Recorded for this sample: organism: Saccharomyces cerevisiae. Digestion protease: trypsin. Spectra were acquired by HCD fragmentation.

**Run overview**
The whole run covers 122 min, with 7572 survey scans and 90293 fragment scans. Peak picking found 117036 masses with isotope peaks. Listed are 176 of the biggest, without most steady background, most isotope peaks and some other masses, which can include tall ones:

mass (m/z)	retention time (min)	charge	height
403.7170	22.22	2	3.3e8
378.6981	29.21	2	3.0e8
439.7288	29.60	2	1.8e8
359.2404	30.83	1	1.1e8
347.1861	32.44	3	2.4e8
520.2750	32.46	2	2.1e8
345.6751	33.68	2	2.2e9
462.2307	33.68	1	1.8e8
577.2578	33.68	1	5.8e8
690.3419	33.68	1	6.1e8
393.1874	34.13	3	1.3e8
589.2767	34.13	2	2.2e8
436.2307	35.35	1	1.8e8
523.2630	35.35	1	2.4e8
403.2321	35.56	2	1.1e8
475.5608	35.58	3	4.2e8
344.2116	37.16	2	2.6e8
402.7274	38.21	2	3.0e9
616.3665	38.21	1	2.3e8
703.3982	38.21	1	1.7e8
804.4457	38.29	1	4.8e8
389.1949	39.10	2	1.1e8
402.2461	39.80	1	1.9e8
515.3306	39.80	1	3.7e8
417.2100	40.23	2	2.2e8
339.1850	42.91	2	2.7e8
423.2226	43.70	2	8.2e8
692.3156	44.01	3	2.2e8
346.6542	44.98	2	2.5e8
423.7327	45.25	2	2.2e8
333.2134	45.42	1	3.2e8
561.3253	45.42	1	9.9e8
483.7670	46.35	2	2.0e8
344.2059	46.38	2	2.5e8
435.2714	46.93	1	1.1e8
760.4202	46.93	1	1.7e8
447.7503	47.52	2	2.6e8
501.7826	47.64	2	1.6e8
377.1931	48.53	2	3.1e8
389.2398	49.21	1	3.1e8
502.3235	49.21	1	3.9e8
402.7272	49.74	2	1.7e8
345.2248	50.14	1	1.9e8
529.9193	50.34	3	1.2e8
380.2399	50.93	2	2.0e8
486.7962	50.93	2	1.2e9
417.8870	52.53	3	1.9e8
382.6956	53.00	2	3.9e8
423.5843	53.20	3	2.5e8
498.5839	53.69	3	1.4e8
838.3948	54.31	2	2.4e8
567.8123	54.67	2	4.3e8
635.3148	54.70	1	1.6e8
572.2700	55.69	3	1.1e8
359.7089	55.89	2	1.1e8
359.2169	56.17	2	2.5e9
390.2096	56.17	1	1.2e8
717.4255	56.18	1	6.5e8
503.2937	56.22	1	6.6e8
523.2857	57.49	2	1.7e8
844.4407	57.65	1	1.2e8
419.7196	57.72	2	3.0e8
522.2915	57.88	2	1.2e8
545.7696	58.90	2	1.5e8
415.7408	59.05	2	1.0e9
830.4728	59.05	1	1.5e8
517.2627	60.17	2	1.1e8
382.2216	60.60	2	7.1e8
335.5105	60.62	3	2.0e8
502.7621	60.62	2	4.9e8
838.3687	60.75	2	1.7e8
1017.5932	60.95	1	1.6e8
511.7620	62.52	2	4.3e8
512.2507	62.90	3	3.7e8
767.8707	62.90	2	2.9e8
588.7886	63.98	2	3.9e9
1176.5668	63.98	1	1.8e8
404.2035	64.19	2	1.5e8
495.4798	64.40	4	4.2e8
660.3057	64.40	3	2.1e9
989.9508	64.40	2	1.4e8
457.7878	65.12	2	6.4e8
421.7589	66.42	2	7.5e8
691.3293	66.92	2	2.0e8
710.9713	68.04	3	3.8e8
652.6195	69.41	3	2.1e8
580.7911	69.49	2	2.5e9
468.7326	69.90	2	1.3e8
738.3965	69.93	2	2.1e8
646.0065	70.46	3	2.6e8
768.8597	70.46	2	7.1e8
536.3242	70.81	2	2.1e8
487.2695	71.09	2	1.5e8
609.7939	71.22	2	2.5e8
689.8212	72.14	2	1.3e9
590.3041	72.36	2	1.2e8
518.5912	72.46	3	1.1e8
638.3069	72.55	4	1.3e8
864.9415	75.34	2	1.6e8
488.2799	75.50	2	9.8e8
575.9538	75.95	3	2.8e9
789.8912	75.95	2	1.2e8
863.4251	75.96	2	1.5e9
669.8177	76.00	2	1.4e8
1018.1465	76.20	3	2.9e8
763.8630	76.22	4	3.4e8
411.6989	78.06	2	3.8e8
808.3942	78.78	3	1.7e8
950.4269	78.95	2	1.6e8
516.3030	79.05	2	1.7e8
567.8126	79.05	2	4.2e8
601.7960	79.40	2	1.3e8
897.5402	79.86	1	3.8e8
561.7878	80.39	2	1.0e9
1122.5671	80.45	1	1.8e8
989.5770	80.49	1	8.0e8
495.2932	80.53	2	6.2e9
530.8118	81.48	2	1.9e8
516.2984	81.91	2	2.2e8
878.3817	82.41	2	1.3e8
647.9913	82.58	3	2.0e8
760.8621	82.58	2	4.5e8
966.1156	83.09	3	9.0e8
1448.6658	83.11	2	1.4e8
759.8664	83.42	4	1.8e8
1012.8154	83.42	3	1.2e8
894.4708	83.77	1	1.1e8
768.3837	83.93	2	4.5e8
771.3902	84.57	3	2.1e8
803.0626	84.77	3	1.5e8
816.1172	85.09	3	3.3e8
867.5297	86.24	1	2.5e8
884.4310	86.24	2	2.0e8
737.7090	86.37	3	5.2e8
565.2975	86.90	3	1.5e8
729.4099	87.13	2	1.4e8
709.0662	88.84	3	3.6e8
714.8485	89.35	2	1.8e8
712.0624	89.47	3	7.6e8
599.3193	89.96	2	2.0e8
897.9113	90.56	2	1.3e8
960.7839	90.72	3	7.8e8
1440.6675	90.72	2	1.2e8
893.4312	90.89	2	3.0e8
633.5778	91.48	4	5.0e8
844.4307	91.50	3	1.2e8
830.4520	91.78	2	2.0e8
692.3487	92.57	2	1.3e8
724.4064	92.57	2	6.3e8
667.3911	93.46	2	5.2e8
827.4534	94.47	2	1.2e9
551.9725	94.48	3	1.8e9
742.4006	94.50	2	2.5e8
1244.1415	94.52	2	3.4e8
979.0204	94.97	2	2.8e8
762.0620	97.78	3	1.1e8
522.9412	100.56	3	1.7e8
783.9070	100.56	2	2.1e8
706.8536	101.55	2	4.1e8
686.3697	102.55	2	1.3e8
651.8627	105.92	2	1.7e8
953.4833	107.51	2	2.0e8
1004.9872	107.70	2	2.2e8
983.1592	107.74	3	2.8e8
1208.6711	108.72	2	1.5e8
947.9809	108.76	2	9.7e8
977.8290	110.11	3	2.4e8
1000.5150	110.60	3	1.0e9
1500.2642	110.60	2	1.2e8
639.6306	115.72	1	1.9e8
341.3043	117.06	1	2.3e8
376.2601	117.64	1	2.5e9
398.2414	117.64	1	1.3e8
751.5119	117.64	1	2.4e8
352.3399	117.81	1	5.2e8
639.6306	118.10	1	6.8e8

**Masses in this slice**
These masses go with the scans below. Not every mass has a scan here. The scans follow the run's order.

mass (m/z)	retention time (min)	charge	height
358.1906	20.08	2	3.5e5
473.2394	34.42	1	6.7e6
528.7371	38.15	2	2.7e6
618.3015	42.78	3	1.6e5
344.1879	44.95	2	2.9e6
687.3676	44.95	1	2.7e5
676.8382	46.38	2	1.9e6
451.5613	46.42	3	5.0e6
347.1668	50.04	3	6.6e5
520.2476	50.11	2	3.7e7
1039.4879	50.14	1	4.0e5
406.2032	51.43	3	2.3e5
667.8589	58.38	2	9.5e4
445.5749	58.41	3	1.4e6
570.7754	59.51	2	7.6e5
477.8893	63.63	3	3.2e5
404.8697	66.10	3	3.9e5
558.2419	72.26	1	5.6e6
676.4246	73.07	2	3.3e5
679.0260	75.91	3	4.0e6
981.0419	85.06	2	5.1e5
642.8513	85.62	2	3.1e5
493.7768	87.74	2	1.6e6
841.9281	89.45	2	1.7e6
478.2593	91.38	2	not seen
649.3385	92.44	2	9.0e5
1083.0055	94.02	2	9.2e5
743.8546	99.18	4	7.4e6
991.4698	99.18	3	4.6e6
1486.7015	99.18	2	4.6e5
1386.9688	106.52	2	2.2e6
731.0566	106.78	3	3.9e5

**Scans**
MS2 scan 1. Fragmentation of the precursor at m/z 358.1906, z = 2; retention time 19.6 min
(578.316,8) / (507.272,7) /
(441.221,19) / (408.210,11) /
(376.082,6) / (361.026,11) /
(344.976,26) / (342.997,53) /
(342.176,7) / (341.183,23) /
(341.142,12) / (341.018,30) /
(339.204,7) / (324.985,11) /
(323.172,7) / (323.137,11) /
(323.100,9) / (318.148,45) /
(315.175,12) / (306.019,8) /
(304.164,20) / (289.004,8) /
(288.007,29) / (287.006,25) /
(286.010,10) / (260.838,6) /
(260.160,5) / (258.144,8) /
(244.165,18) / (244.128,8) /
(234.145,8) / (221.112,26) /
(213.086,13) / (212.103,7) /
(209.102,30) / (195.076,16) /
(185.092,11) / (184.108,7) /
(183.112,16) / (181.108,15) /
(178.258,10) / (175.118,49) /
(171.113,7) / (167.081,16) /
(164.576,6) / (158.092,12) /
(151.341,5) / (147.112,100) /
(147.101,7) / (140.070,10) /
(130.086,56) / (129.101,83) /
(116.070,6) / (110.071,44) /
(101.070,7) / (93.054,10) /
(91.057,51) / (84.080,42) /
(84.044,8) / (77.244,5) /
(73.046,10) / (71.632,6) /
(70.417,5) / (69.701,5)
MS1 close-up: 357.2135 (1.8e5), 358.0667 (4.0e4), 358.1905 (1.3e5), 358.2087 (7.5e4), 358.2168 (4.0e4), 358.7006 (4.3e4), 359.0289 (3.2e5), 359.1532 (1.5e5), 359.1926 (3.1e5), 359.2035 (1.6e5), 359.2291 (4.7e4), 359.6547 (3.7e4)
Likeliest peptide: HAVSSSK
Reliability: 0.95
Fragment ions:
84.080: Imm-K-NH3
110.071: Imm-H
129.101: y1-H2O
130.086: y1-NH3
147.112: y1
181.108: a2
209.102: b2
234.145: y2
258.144: AVS internal
408.210: y4
507.272: y5
578.316: y6

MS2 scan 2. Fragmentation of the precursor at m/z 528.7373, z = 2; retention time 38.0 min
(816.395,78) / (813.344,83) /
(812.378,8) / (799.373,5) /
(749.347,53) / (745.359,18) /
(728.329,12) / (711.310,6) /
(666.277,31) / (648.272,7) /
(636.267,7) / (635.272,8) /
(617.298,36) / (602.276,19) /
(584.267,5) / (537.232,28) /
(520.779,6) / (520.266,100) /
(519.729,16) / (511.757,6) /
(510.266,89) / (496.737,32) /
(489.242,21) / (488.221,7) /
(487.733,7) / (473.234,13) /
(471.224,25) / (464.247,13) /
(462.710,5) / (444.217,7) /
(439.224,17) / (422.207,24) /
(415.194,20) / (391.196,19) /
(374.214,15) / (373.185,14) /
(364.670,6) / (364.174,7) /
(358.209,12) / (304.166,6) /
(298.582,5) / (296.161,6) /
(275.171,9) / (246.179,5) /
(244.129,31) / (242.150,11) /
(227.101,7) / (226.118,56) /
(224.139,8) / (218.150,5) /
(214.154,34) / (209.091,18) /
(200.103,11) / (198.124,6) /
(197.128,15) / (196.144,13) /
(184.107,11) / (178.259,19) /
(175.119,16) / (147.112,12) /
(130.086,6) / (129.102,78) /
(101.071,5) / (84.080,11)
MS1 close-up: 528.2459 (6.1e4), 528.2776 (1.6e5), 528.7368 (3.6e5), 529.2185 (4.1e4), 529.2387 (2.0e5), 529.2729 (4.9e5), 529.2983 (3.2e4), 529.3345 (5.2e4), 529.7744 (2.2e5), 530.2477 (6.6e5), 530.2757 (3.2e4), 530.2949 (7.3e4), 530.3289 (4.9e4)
Likeliest peptide: DKFEN[Deamidated]M[Oxidation]GAK
Reliability: 0.99
Fragment ions:
84.080: Imm-K-NH3
129.102: y1-H2O
130.086: y1-NH3
147.112: y1
218.150: y2
226.118: b2-H2O
227.101: b2-NH3
244.129: b2
275.171: y3
358.209: y4-CH4SO
373.185: b3-H2O
391.196: b3
422.207: y4
439.224: y8-CH4SO^2
462.710: y8-NH3^2
471.224: y8^2
473.234: y5-CH4SO
496.737: precursor-CH4SO^2
519.729: precursor-H2O^2
537.232: y5
602.276: y6-CH4SO
635.272: b5
648.272: y6-H2O
666.277: y6
749.347: y7-CH4SO
813.344: y7

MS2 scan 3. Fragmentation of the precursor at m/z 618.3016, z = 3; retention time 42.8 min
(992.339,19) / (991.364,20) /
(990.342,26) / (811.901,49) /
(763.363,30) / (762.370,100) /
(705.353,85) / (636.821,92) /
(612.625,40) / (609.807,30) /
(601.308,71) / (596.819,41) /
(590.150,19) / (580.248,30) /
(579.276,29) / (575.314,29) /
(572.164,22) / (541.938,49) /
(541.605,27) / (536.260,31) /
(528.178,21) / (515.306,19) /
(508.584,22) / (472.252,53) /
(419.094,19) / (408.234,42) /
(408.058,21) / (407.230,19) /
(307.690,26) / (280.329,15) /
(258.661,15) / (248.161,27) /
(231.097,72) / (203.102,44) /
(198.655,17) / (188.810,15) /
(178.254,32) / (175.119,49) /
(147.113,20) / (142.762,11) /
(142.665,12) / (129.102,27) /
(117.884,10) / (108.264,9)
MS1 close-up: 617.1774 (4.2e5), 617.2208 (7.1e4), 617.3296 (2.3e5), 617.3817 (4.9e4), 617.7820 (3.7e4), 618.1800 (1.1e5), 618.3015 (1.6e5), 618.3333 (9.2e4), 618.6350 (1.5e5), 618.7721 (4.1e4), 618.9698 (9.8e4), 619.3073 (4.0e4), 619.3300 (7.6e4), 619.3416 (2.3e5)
Likeliest peptide: TEVNHANTNEEVPSRR
Reliability: 0.99
Fragment ions:
175.119: y1
203.102: a2
231.097: b2
307.690: y5^2
508.584: y13^3
515.306: y4
541.605: y14^3
541.938: y14^3+i
601.308: y10^2
612.625: precursor-NH3^3
636.821: y11^2
705.353: y12^2
762.370: y13^2
811.901: y14^2

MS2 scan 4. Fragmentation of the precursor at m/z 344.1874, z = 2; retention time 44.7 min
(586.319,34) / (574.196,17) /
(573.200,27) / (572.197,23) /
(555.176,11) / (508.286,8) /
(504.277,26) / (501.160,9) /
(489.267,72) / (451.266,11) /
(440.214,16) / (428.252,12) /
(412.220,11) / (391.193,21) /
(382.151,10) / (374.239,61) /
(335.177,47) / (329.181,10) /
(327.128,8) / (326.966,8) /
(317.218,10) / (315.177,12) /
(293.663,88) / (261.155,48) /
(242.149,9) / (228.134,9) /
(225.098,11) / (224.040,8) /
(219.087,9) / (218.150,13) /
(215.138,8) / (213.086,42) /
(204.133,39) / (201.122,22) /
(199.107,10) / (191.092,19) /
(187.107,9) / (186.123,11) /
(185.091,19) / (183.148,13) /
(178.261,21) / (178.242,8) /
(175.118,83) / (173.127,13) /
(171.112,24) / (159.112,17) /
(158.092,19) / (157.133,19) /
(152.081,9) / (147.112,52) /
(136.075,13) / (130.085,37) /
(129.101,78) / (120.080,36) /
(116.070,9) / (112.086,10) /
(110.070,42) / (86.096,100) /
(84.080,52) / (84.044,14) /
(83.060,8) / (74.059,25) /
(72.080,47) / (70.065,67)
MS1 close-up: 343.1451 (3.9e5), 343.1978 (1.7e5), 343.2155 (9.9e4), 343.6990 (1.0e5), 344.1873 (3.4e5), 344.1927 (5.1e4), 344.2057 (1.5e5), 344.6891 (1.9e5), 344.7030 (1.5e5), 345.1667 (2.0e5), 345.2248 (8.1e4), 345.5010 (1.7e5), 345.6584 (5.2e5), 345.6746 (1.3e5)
Likeliest peptide: TPDLGGK
Reliability: 0.99
Fragment ions:
70.065: Imm-P
74.059: a1
84.080: Imm-K-NH3
86.096: Imm-L/I
129.101: y1-H2O
130.085: y1-NH3
147.112: y1
171.112: a2
185.091: PD-CO internal
186.123: y2-H2O
187.107: y2-NH3
199.107: b2
204.133: y2
213.086: PD internal
228.134: LGG internal
261.155: y3
293.663: y6^2
374.239: y4
440.214: PDLGG internal
489.267: y5
586.319: y6

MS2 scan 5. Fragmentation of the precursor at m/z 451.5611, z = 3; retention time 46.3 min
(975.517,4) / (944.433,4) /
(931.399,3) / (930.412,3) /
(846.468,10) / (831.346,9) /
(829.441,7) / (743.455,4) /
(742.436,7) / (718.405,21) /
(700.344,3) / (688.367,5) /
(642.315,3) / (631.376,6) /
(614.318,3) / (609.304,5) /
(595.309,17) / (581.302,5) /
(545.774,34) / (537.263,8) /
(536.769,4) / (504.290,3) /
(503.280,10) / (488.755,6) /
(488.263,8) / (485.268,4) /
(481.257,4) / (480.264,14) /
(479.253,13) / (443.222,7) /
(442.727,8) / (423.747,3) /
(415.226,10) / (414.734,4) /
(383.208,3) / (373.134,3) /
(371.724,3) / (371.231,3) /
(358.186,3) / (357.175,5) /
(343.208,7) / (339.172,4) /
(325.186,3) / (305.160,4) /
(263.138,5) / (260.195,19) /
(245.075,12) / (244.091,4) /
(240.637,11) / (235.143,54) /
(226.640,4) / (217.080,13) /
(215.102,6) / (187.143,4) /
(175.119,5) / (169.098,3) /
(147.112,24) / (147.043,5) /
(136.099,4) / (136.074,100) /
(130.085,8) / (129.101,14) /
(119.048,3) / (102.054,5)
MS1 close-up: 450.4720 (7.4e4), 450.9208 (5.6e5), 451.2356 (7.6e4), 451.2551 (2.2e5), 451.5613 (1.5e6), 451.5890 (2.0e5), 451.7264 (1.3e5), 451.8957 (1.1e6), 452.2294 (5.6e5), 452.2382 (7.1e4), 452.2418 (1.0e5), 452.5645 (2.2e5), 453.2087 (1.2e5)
Likeliest peptide: YVDEQSKNELK
Reliability: 0.99
Fragment ions:
102.054: Imm-E
129.101: y1-H2O
130.085: y1-NH3
136.074: Imm-Y
147.112: y1
215.102: VD internal
217.080: DE-CO internal
235.143: a2
244.091: NE internal
245.075: DE internal
260.195: y2
263.138: b2
357.175: NEL internal
371.231: y3-H2O
373.134: DEQ internal
414.734: y7-H2O^2
415.226: y7-NH3^2
479.253: y8-H2O^2
485.268: y4-H2O
488.263: y8^2
503.280: y4
536.769: y9-H2O^2
537.263: y9-NH3^2
545.774: y9^2
595.309: y10^2
631.376: y5
718.405: y6
829.441: y7-NH3
846.468: y7
975.517: y8

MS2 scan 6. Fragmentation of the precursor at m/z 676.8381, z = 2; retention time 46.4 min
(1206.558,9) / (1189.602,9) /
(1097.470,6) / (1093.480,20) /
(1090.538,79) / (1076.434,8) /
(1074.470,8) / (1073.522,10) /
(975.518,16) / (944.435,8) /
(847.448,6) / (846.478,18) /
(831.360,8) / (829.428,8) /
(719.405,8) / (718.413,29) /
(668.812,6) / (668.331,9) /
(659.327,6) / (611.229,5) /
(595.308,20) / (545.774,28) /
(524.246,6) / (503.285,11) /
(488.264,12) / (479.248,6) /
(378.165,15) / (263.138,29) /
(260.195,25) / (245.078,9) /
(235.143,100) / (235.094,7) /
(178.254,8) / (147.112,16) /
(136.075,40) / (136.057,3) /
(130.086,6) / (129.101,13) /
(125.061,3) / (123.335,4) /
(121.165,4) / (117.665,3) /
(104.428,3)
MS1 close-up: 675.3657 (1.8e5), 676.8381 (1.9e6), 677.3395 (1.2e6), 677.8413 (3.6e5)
Same neutral mass as scan 5, at another charge and at about the same time. The peaks in common include that scan's y2, y4, y6, y7, y8, y8^2, y9^2 and y10^2.
Likeliest peptide: YVDEQSKNELK
Reliability: 0.99
Fragment ions:
129.101: y1-H2O
130.086: y1-NH3
136.075: Imm-Y
147.112: y1
235.143: a2
245.078: DE internal
260.195: y2
263.138: b2
378.165: b3
479.248: y8-H2O^2
488.264: y8^2
503.285: y4
545.774: y9^2
595.308: y10^2
668.331: precursor-NH3^2
718.413: y6
829.428: y7-NH3
846.478: y7
975.518: y8
1073.522: y9-NH3
1076.434: b9-NH3
1090.538: y9
1093.480: b9
1189.602: y10
1206.558: b10

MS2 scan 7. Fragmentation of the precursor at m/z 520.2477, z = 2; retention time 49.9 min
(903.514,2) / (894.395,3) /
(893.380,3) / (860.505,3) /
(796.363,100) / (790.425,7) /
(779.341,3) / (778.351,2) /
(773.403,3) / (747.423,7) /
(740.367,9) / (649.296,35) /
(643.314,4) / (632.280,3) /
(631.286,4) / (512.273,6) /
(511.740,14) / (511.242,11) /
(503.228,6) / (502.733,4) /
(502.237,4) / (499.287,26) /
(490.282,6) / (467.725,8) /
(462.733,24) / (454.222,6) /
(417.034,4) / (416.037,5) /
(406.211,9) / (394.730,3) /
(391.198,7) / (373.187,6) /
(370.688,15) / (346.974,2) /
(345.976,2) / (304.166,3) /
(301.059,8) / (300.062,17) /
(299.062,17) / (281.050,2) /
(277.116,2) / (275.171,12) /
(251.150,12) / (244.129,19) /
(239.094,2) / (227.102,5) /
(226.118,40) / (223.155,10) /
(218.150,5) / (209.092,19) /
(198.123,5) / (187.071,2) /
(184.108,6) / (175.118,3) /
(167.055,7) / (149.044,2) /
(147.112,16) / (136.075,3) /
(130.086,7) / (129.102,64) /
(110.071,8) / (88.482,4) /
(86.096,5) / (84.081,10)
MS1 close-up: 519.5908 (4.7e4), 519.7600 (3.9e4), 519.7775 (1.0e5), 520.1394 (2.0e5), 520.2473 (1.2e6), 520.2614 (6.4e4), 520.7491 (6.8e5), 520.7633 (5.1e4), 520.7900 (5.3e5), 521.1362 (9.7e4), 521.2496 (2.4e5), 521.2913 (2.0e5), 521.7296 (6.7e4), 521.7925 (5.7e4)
Relative to scan 2, this peptide measures about 16.98 Da lighter. Recurring here: scan 2's b2, b3, y1, y2 and y3. Shifted by that mass, divided by the ion's charge: scan 2's y6 to 649.296, y7 to 796.363, y8^2 to 462.733.
Likeliest peptide: DKFENMGAK
Reliability: 0.99
Fragment ions:
84.081: Imm-K-NH3
129.102: y1-H2O
130.086: y1-NH3
147.112: y1
218.150: y2
226.118: b2-H2O
227.102: b2-NH3
244.129: b2
275.171: y3
277.116: FE internal
373.187: b3-H2O
391.198: b3
406.211: y4
454.222: y8-NH3^2
462.733: y8^2
503.228: y5-NH3
511.242: precursor-H2O^2
511.740: precursor-H2O^2+i
631.286: y6-H2O
649.296: y6
778.351: y7-H2O
779.341: y7-NH3
796.363: y7
893.380: b8

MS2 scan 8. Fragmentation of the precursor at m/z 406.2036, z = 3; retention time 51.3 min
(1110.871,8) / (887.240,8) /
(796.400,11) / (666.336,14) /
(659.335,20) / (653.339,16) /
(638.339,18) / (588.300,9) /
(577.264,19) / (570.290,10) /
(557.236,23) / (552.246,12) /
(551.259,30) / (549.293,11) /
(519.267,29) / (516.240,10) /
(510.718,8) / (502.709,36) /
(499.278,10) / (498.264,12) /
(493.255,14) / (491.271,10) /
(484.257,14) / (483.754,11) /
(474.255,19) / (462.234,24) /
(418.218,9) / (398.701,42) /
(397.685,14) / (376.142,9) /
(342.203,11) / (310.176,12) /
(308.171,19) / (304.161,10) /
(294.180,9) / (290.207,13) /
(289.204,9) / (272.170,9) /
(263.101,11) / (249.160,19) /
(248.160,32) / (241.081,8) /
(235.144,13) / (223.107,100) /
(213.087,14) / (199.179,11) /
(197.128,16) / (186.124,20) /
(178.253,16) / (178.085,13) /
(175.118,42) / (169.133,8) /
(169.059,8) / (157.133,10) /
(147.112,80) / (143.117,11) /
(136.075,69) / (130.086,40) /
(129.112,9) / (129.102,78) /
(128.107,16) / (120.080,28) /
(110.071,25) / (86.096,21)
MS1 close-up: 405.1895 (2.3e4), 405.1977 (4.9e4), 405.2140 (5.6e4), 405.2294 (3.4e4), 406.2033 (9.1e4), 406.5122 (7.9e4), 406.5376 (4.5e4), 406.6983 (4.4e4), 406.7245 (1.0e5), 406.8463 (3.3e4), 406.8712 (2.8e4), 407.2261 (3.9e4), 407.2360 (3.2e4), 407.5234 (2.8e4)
Likeliest peptide: SYGLHANPETK
Reliability: 0.99
Fragment ions:
86.096: Imm-L/I
110.071: Imm-H
129.102: y1-H2O
130.086: y1-NH3
136.075: Imm-Y
147.112: y1
223.107: a2
248.160: y2
308.171: GLH internal
398.701: y7^2
474.255: y4
483.754: y9^2
570.290: y5-H2O
588.300: y5
659.335: y6
796.400: y7

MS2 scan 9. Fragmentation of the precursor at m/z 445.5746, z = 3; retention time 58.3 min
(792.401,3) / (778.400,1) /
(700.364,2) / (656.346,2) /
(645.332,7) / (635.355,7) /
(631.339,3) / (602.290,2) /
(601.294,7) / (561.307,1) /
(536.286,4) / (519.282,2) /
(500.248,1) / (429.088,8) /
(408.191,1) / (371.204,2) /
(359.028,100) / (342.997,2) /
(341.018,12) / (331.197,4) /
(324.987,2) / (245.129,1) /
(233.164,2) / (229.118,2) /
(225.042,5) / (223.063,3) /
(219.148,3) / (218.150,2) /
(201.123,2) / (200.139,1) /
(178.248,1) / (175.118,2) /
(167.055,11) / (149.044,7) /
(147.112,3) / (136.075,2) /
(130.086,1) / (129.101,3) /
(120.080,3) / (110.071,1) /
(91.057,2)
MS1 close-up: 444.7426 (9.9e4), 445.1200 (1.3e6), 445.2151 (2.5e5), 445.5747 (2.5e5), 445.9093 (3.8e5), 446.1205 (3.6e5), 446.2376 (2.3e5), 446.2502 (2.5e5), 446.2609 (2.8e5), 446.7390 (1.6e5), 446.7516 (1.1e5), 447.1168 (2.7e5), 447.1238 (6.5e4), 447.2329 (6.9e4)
Likeliest peptide: KPFYVVTESHK
Reliability: 0.90
Fragment ions:
110.071: Imm-H
120.080: Imm-F
129.101: y1-H2O
130.086: y1-NH3
136.075: Imm-Y
147.112: y1
371.204: y3
500.248: y4
536.286: b4
601.294: y5
635.355: b5
700.364: y6

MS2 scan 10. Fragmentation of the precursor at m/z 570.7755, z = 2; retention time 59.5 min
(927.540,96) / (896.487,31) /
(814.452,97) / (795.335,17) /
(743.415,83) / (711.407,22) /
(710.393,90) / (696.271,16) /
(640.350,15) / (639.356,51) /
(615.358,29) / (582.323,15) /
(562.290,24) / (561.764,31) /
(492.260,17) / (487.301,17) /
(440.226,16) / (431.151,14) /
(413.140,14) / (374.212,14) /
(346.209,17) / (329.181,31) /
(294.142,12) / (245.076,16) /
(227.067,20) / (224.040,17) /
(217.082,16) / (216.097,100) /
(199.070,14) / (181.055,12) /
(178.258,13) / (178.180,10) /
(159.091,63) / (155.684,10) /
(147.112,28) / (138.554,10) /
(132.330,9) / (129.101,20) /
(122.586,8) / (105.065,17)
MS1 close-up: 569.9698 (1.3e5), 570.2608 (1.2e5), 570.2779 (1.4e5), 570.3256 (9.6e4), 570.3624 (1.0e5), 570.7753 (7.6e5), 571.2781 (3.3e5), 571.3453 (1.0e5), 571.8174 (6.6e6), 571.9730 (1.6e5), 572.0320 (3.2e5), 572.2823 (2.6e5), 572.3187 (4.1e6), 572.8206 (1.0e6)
Likeliest peptide: [Acetyl]-DSWAGHVAQK
Reliability: 0.75
Fragment ions:
129.101: y1-H2O
147.112: y1
159.091: Imm-W
217.082: a2
227.067: b2-H2O
245.076: b2
329.181: y3-NH3
346.209: y3
413.140: b3-H2O
431.151: b3
440.226: y8-NH3^2
492.260: y9^2
561.764: precursor-H2O^2
639.356: y6
696.271: b6
710.393: y7
795.335: b7
896.487: y8

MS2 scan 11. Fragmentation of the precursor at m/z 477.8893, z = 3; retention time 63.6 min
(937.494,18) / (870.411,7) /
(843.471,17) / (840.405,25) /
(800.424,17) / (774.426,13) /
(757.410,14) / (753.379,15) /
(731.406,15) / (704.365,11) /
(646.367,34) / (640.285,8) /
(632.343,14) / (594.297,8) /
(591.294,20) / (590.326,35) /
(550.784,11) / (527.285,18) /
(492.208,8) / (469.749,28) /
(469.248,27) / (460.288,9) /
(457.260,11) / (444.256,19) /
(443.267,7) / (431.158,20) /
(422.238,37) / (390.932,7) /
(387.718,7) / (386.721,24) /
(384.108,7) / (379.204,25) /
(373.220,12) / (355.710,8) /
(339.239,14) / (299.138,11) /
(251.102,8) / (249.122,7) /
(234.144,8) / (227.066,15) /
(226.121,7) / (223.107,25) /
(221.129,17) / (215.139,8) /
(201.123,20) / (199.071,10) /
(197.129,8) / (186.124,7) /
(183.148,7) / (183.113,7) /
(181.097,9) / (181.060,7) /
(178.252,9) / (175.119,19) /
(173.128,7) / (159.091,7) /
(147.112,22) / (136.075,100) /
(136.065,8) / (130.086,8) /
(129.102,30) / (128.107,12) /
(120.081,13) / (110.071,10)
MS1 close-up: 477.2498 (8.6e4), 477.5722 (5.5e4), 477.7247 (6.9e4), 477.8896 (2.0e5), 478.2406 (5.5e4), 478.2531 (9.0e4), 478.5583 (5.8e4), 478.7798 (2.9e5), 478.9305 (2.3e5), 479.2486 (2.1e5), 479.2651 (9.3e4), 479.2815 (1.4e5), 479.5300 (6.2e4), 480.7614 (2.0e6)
Likeliest peptide: EDSYYQWQGKK
Reliability: 0.99
Fragment ions:
129.102: y1-H2O
130.086: y1-NH3
136.075: Imm-Y
147.112: y1
159.091: Imm-W
227.066: b2-H2O
379.204: y6-NH3^2
387.718: y6^2
443.267: y4-NH3
460.288: y4
469.248: y7^2
469.749: y7^2+i
550.784: y8^2
594.297: y9^2
646.367: y5
774.426: y6
937.494: y7

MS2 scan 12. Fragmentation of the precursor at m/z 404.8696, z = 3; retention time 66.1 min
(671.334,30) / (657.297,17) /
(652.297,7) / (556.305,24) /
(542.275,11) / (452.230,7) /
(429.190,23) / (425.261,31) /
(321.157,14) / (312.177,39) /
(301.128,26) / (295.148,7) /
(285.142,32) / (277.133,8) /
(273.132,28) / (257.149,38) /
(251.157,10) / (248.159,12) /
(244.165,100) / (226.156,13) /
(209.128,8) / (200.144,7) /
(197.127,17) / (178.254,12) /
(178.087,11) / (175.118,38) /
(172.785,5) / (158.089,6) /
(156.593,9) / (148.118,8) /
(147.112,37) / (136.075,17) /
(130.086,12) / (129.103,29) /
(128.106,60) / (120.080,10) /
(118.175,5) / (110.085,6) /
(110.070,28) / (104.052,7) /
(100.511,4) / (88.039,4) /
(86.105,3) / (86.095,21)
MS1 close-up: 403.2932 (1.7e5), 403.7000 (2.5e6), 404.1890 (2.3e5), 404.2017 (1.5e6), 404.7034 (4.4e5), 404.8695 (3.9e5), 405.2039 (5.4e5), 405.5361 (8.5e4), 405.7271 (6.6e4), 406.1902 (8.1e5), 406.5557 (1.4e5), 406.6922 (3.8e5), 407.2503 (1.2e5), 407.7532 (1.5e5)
Likeliest peptide: HYAGIDMLHR
Reliability: 0.99
Fragment ions:
86.095: Imm-L/I
88.039: Imm-D
104.052: Imm-M
110.070: Imm-H
136.075: Imm-Y
156.593: y2^2
175.118: y1
273.132: a2
295.148: y2-NH3
301.128: b2
312.177: y2
425.261: y3
429.190: b4
542.275: b5
556.305: y4
657.297: b6
671.334: y5

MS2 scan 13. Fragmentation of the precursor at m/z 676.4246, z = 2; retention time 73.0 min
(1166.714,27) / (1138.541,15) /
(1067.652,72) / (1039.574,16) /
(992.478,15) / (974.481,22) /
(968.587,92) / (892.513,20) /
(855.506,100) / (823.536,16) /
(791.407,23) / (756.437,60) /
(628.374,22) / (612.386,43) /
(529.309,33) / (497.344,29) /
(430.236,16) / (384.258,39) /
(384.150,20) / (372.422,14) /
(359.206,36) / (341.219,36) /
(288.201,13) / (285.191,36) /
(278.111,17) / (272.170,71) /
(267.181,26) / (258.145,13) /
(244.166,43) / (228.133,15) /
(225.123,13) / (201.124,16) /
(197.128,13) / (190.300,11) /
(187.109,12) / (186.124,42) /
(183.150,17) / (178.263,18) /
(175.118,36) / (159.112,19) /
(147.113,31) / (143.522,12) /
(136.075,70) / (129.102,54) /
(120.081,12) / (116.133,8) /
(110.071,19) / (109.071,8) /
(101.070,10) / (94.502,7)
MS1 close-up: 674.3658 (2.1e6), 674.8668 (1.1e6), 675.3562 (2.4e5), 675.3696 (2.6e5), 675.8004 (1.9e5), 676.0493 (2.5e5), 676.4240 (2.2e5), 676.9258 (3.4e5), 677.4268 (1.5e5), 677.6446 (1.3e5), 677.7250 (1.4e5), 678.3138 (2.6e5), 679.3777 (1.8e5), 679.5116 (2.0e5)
Likeliest peptide: GKVVLVQVAVPSR
Reliability: 0.99
Fragment ions:
101.070: Imm-Q
175.118: y1
186.124: b2
197.128: VP internal
228.133: VQ internal
267.181: b3-H2O
285.191: b3
341.219: LVQ internal
359.206: y3
384.258: b4
497.344: b5
529.309: y5
628.374: y6
756.437: y7
823.536: b8
855.506: y8
968.587: y9
1067.652: y10
1166.714: y11

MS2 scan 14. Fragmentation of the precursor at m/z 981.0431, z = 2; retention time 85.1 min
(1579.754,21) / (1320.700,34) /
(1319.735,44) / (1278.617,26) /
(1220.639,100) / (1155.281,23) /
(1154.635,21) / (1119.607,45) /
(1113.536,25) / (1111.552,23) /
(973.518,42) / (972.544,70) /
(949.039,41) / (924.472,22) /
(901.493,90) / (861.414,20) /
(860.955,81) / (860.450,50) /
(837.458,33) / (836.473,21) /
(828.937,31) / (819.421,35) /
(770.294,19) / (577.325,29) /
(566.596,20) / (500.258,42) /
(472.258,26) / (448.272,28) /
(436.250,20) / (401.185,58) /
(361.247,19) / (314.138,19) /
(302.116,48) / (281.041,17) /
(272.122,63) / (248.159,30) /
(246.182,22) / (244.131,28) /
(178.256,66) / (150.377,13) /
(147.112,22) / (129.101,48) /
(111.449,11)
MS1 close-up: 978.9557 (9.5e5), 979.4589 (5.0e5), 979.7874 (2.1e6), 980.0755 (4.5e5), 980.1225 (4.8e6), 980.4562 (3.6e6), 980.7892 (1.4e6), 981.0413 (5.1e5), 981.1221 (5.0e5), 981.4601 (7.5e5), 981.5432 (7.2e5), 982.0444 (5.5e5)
Likeliest peptide: IKPGM[Oxidation]VVTFAPAGVTTEVK
Reliability: 0.98
Fragment ions:
129.101: y1-H2O
147.112: y1
246.182: y2
302.116: PGM[Oxidation] internal
401.185: PGM[Oxidation]V internal
500.258: PGM[Oxidation]VV internal
577.325: y5
860.450: y17^2
860.955: y17^2+i
901.493: y9
949.039: precursor-CH4SO^2
972.544: y10
1119.607: y11
1220.639: y12
1319.735: y13

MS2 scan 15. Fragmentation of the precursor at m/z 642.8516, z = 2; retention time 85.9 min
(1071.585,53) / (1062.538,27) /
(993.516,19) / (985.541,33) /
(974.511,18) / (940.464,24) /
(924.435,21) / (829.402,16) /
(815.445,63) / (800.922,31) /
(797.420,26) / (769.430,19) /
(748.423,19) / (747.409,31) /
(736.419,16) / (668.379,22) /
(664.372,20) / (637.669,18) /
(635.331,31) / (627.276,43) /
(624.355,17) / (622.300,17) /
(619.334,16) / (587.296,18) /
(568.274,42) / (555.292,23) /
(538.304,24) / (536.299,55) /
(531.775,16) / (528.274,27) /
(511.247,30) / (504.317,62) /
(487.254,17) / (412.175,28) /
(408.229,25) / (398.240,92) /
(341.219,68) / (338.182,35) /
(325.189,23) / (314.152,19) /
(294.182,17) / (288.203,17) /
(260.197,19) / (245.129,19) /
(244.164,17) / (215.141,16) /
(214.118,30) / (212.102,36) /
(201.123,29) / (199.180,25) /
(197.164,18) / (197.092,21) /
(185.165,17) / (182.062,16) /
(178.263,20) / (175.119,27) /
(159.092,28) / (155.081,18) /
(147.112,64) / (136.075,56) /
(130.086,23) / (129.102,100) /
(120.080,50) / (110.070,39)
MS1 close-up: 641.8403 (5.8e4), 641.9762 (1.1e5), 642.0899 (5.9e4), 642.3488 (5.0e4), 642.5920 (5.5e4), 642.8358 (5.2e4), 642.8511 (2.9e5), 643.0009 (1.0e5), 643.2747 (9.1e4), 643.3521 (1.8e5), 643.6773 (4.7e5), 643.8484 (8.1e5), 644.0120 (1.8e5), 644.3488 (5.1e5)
Likeliest peptide: VNPNLQDPFLK
Reliability: 0.99
Fragment ions:
120.080: Imm-F
129.102: y1-H2O
130.086: y1-NH3
147.112: y1
197.092: b2-NH3
214.118: b2
260.197: y2
325.189: PNL internal
504.317: y4
536.299: y9^2
538.304: b5
568.274: PNLQD internal
619.334: y5
747.409: y6
974.511: y8
1071.585: y9

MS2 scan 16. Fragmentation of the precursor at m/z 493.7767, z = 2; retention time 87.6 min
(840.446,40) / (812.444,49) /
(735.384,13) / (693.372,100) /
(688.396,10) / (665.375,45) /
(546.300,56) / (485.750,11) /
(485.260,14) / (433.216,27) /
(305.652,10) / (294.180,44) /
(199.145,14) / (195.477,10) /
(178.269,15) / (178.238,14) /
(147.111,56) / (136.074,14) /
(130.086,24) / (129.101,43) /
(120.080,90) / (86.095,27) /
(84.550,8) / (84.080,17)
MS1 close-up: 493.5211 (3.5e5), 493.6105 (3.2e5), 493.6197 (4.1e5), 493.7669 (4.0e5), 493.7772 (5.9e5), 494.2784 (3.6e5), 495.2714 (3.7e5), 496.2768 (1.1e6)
Likeliest peptide: RFEIFFK
Reliability: 0.65
Fragment ions:
84.080: Imm-K-NH3
86.095: Imm-L/I
120.080: Imm-F
129.101: y1-H2O
130.086: y1-NH3
147.111: y1
294.180: y2
433.216: b3
485.260: precursor-NH3^2
546.300: b4
665.375: y5-H2O
693.372: b5
812.444: y6-H2O
840.446: b6

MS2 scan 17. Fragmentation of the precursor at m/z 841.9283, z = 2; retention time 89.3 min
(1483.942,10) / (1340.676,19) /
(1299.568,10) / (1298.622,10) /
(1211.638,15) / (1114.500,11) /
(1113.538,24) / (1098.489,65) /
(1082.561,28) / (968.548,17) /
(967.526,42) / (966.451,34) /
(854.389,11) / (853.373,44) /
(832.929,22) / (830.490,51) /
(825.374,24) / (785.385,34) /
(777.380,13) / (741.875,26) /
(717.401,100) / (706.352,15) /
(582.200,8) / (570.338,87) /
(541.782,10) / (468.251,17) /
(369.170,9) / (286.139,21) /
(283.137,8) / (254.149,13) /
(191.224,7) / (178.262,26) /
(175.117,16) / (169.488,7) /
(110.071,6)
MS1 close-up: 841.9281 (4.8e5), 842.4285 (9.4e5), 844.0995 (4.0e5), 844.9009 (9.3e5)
Likeliest peptide: ISAAEEDHIFPANLR
Reliability: 0.99
Fragment ions:
110.071: Imm-H
175.117: y1
254.149: b3-H2O
541.782: y9^2
570.338: y5
706.352: y12^2
717.401: y6
741.875: y13^2
785.385: y14^2
825.374: a8
830.490: y7
832.929: precursor-H2O^2
853.373: b8
966.451: b9
1082.561: y9
1113.538: b10
1211.638: y10
1340.676: y11

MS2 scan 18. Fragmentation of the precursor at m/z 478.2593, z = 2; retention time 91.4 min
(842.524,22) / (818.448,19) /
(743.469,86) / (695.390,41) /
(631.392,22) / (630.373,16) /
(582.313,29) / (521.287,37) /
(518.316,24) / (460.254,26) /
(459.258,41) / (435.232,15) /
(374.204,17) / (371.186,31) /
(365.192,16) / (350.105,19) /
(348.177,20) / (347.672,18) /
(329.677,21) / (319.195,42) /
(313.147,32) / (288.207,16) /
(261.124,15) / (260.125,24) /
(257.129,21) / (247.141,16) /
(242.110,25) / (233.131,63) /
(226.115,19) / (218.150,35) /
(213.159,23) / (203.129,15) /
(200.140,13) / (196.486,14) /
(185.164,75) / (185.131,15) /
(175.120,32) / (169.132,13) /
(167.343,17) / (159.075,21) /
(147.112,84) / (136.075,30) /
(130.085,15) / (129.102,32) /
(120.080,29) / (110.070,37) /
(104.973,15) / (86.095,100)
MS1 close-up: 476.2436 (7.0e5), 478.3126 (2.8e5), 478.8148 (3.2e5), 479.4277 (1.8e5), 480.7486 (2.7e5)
Likeliest peptide: M[Oxidation]LLFM[Oxidation]IR
Reliability: 0.99
Fragment ions:
86.095: Imm-L/I
120.080: Imm-F
175.120: y1
233.131: a2
261.124: b2
288.207: y2
374.204: b3
435.232: y3
521.287: b4
582.313: y4
631.392: y5-CH4SO
695.390: y5

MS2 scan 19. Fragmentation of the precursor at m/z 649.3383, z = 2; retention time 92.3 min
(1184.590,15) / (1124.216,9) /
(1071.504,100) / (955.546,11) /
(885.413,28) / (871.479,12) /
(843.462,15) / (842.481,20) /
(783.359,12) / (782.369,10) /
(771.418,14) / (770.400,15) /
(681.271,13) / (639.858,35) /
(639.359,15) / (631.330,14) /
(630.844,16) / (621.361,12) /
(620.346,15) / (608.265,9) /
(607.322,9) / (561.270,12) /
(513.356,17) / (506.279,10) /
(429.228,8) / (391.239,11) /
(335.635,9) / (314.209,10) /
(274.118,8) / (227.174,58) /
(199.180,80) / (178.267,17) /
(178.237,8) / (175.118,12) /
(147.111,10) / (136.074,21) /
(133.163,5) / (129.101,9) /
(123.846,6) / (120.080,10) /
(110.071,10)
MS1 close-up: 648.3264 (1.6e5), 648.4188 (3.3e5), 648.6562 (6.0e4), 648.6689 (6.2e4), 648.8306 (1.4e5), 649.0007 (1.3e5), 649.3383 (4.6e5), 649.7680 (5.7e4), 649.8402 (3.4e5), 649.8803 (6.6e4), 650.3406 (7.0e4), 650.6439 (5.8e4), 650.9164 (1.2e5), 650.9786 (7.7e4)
Likeliest peptide: ILSVDYTDIMK
Reliability: 0.99
Fragment ions:
129.101: y1-H2O
136.074: Imm-Y
147.111: y1
199.180: a2
227.174: b2
314.209: b3
391.239: y3
607.322: y5
885.413: y7
1071.504: y9
1184.590: y10

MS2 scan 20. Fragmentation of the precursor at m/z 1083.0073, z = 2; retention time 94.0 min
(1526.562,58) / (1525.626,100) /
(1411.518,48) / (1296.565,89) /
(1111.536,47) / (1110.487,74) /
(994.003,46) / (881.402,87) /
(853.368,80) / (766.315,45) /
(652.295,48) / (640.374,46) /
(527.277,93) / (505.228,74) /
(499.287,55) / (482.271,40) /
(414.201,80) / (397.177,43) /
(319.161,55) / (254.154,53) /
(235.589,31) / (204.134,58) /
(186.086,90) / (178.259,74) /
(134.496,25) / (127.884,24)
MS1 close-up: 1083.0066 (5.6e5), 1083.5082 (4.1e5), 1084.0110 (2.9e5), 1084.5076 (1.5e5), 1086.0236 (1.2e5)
Likeliest peptide: GQLDLINDGEGSLSNFADN[Deamidated]GK
Reliability: 0.99
Fragment ions:
186.086: b2
204.134: y2
319.161: y3
397.177: b4-NH3
414.201: b4
499.287: a5
505.228: y5
527.277: b5
640.374: b6
652.295: y6
853.368: y8
1110.487: y11
1296.565: y13
1525.626: y15

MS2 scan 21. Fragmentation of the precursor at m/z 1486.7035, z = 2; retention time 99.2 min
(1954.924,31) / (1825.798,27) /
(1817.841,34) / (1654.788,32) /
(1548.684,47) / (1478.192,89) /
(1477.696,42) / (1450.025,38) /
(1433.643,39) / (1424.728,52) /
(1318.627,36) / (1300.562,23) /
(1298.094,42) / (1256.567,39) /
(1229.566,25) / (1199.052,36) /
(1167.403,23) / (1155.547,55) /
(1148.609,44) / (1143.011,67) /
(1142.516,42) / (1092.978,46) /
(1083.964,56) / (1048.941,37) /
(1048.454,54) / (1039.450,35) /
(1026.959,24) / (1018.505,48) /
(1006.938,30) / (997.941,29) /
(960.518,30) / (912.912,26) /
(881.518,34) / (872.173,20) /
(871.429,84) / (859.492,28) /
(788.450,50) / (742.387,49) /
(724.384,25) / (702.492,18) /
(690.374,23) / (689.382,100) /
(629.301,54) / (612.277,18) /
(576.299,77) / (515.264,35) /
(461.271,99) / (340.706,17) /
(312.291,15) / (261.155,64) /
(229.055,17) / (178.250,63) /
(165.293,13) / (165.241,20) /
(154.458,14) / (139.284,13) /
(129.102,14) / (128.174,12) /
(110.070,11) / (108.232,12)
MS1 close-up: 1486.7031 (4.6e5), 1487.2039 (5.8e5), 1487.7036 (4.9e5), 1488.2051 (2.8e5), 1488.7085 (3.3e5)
Likeliest peptide: TLYHNLEFHYDDFESTTAVLDSINK
Reliability: 0.99
Fragment ions:
110.070: Imm-H
129.102: y1-H2O
261.155: y2
461.271: y4
515.264: b4
576.299: y5
612.277: b5-NH3
629.301: b5
689.382: y6
724.384: b6-H2O
742.387: b6
788.450: y7
859.492: y8
871.429: b7
912.912: b14^2
960.518: y9
997.941: b16-H2O^2
1006.938: b16^2
1018.505: b8
1048.454: b17-H2O^2
1048.941: b17-NH3^2
1083.964: b18-H2O^2
1092.978: b18^2
1142.516: b19^2
1143.011: b19^2+i
1148.609: y11
1155.547: b9
1199.052: b20^2
1229.566: y21^2
1256.567: b21^2
1298.094: y22^2
1318.627: b10
1424.728: y13
1433.643: b11
1477.696: precursor-H2O^2
1478.192: precursor-NH3^2
1548.684: b12
1654.788: y15
1817.841: y16
1954.924: y17

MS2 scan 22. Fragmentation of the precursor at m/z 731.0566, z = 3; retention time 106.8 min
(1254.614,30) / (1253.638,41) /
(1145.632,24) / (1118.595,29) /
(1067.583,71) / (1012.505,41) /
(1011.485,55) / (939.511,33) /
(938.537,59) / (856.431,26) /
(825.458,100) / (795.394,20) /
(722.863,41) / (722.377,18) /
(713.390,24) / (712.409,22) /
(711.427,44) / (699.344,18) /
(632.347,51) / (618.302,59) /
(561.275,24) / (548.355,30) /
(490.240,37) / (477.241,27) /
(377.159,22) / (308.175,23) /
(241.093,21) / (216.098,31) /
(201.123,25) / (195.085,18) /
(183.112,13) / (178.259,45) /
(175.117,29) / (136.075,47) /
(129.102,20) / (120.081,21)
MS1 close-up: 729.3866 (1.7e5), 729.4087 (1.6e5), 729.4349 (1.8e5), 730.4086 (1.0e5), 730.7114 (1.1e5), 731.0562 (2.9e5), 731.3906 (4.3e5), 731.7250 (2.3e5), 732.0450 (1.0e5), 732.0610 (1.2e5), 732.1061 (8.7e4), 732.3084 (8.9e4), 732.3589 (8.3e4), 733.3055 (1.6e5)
Likeliest peptide: GHLPNIYTDIEINYFLLR
Reliability: 0.99
Fragment ions:
120.081: Imm-F
136.075: Imm-Y
175.117: y1
195.085: b2
308.175: b3
548.355: y4
618.302: b11-H2O^2
632.347: b6
711.427: y5
825.458: y6
938.537: y7
1011.485: b9
1067.583: y8
1253.638: b11

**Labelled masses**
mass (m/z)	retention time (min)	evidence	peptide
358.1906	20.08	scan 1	HAVSSSK
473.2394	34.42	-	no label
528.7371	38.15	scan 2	DKFEN[Deamidated]M[Oxidation]GAK
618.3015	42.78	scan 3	TEVNHANTNEEVPSRR
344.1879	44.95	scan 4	TPDLGGK
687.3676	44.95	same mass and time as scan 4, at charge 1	TPDLGGK
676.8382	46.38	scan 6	YVDEQSKNELK
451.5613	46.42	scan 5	YVDEQSKNELK
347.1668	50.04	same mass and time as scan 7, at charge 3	DKFENMGAK
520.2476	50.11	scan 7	DKFENMGAK
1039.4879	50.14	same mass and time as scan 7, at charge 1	DKFENMGAK
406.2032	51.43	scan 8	SYGLHANPETK
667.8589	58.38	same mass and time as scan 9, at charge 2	KPFYVVTESHK
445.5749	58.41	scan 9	KPFYVVTESHK
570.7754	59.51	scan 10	[Acetyl]-DSWAGHVAQK (uncertain)
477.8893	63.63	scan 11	EDSYYQWQGKK
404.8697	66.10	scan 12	HYAGIDMLHR
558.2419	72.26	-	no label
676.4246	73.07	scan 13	GKVVLVQVAVPSR
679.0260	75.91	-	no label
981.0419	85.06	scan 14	IKPGM[Oxidation]VVTFAPAGVTTEVK
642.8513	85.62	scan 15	VNPNLQDPFLK
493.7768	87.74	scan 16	RFEIFFK (uncertain)
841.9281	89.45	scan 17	ISAAEEDHIFPANLR
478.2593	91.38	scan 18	M[Oxidation]LLFM[Oxidation]IR
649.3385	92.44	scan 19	ILSVDYTDIMK
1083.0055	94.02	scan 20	GQLDLINDGEGSLSNFADN[Deamidated]GK
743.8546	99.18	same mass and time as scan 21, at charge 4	TLYHNLEFHYDDFESTTAVLDSINK
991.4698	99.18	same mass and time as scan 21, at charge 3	TLYHNLEFHYDDFESTTAVLDSINK
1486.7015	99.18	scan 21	TLYHNLEFHYDDFESTTAVLDSINK
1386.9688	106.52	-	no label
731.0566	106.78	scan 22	GHLPNIYTDIEINYFLLR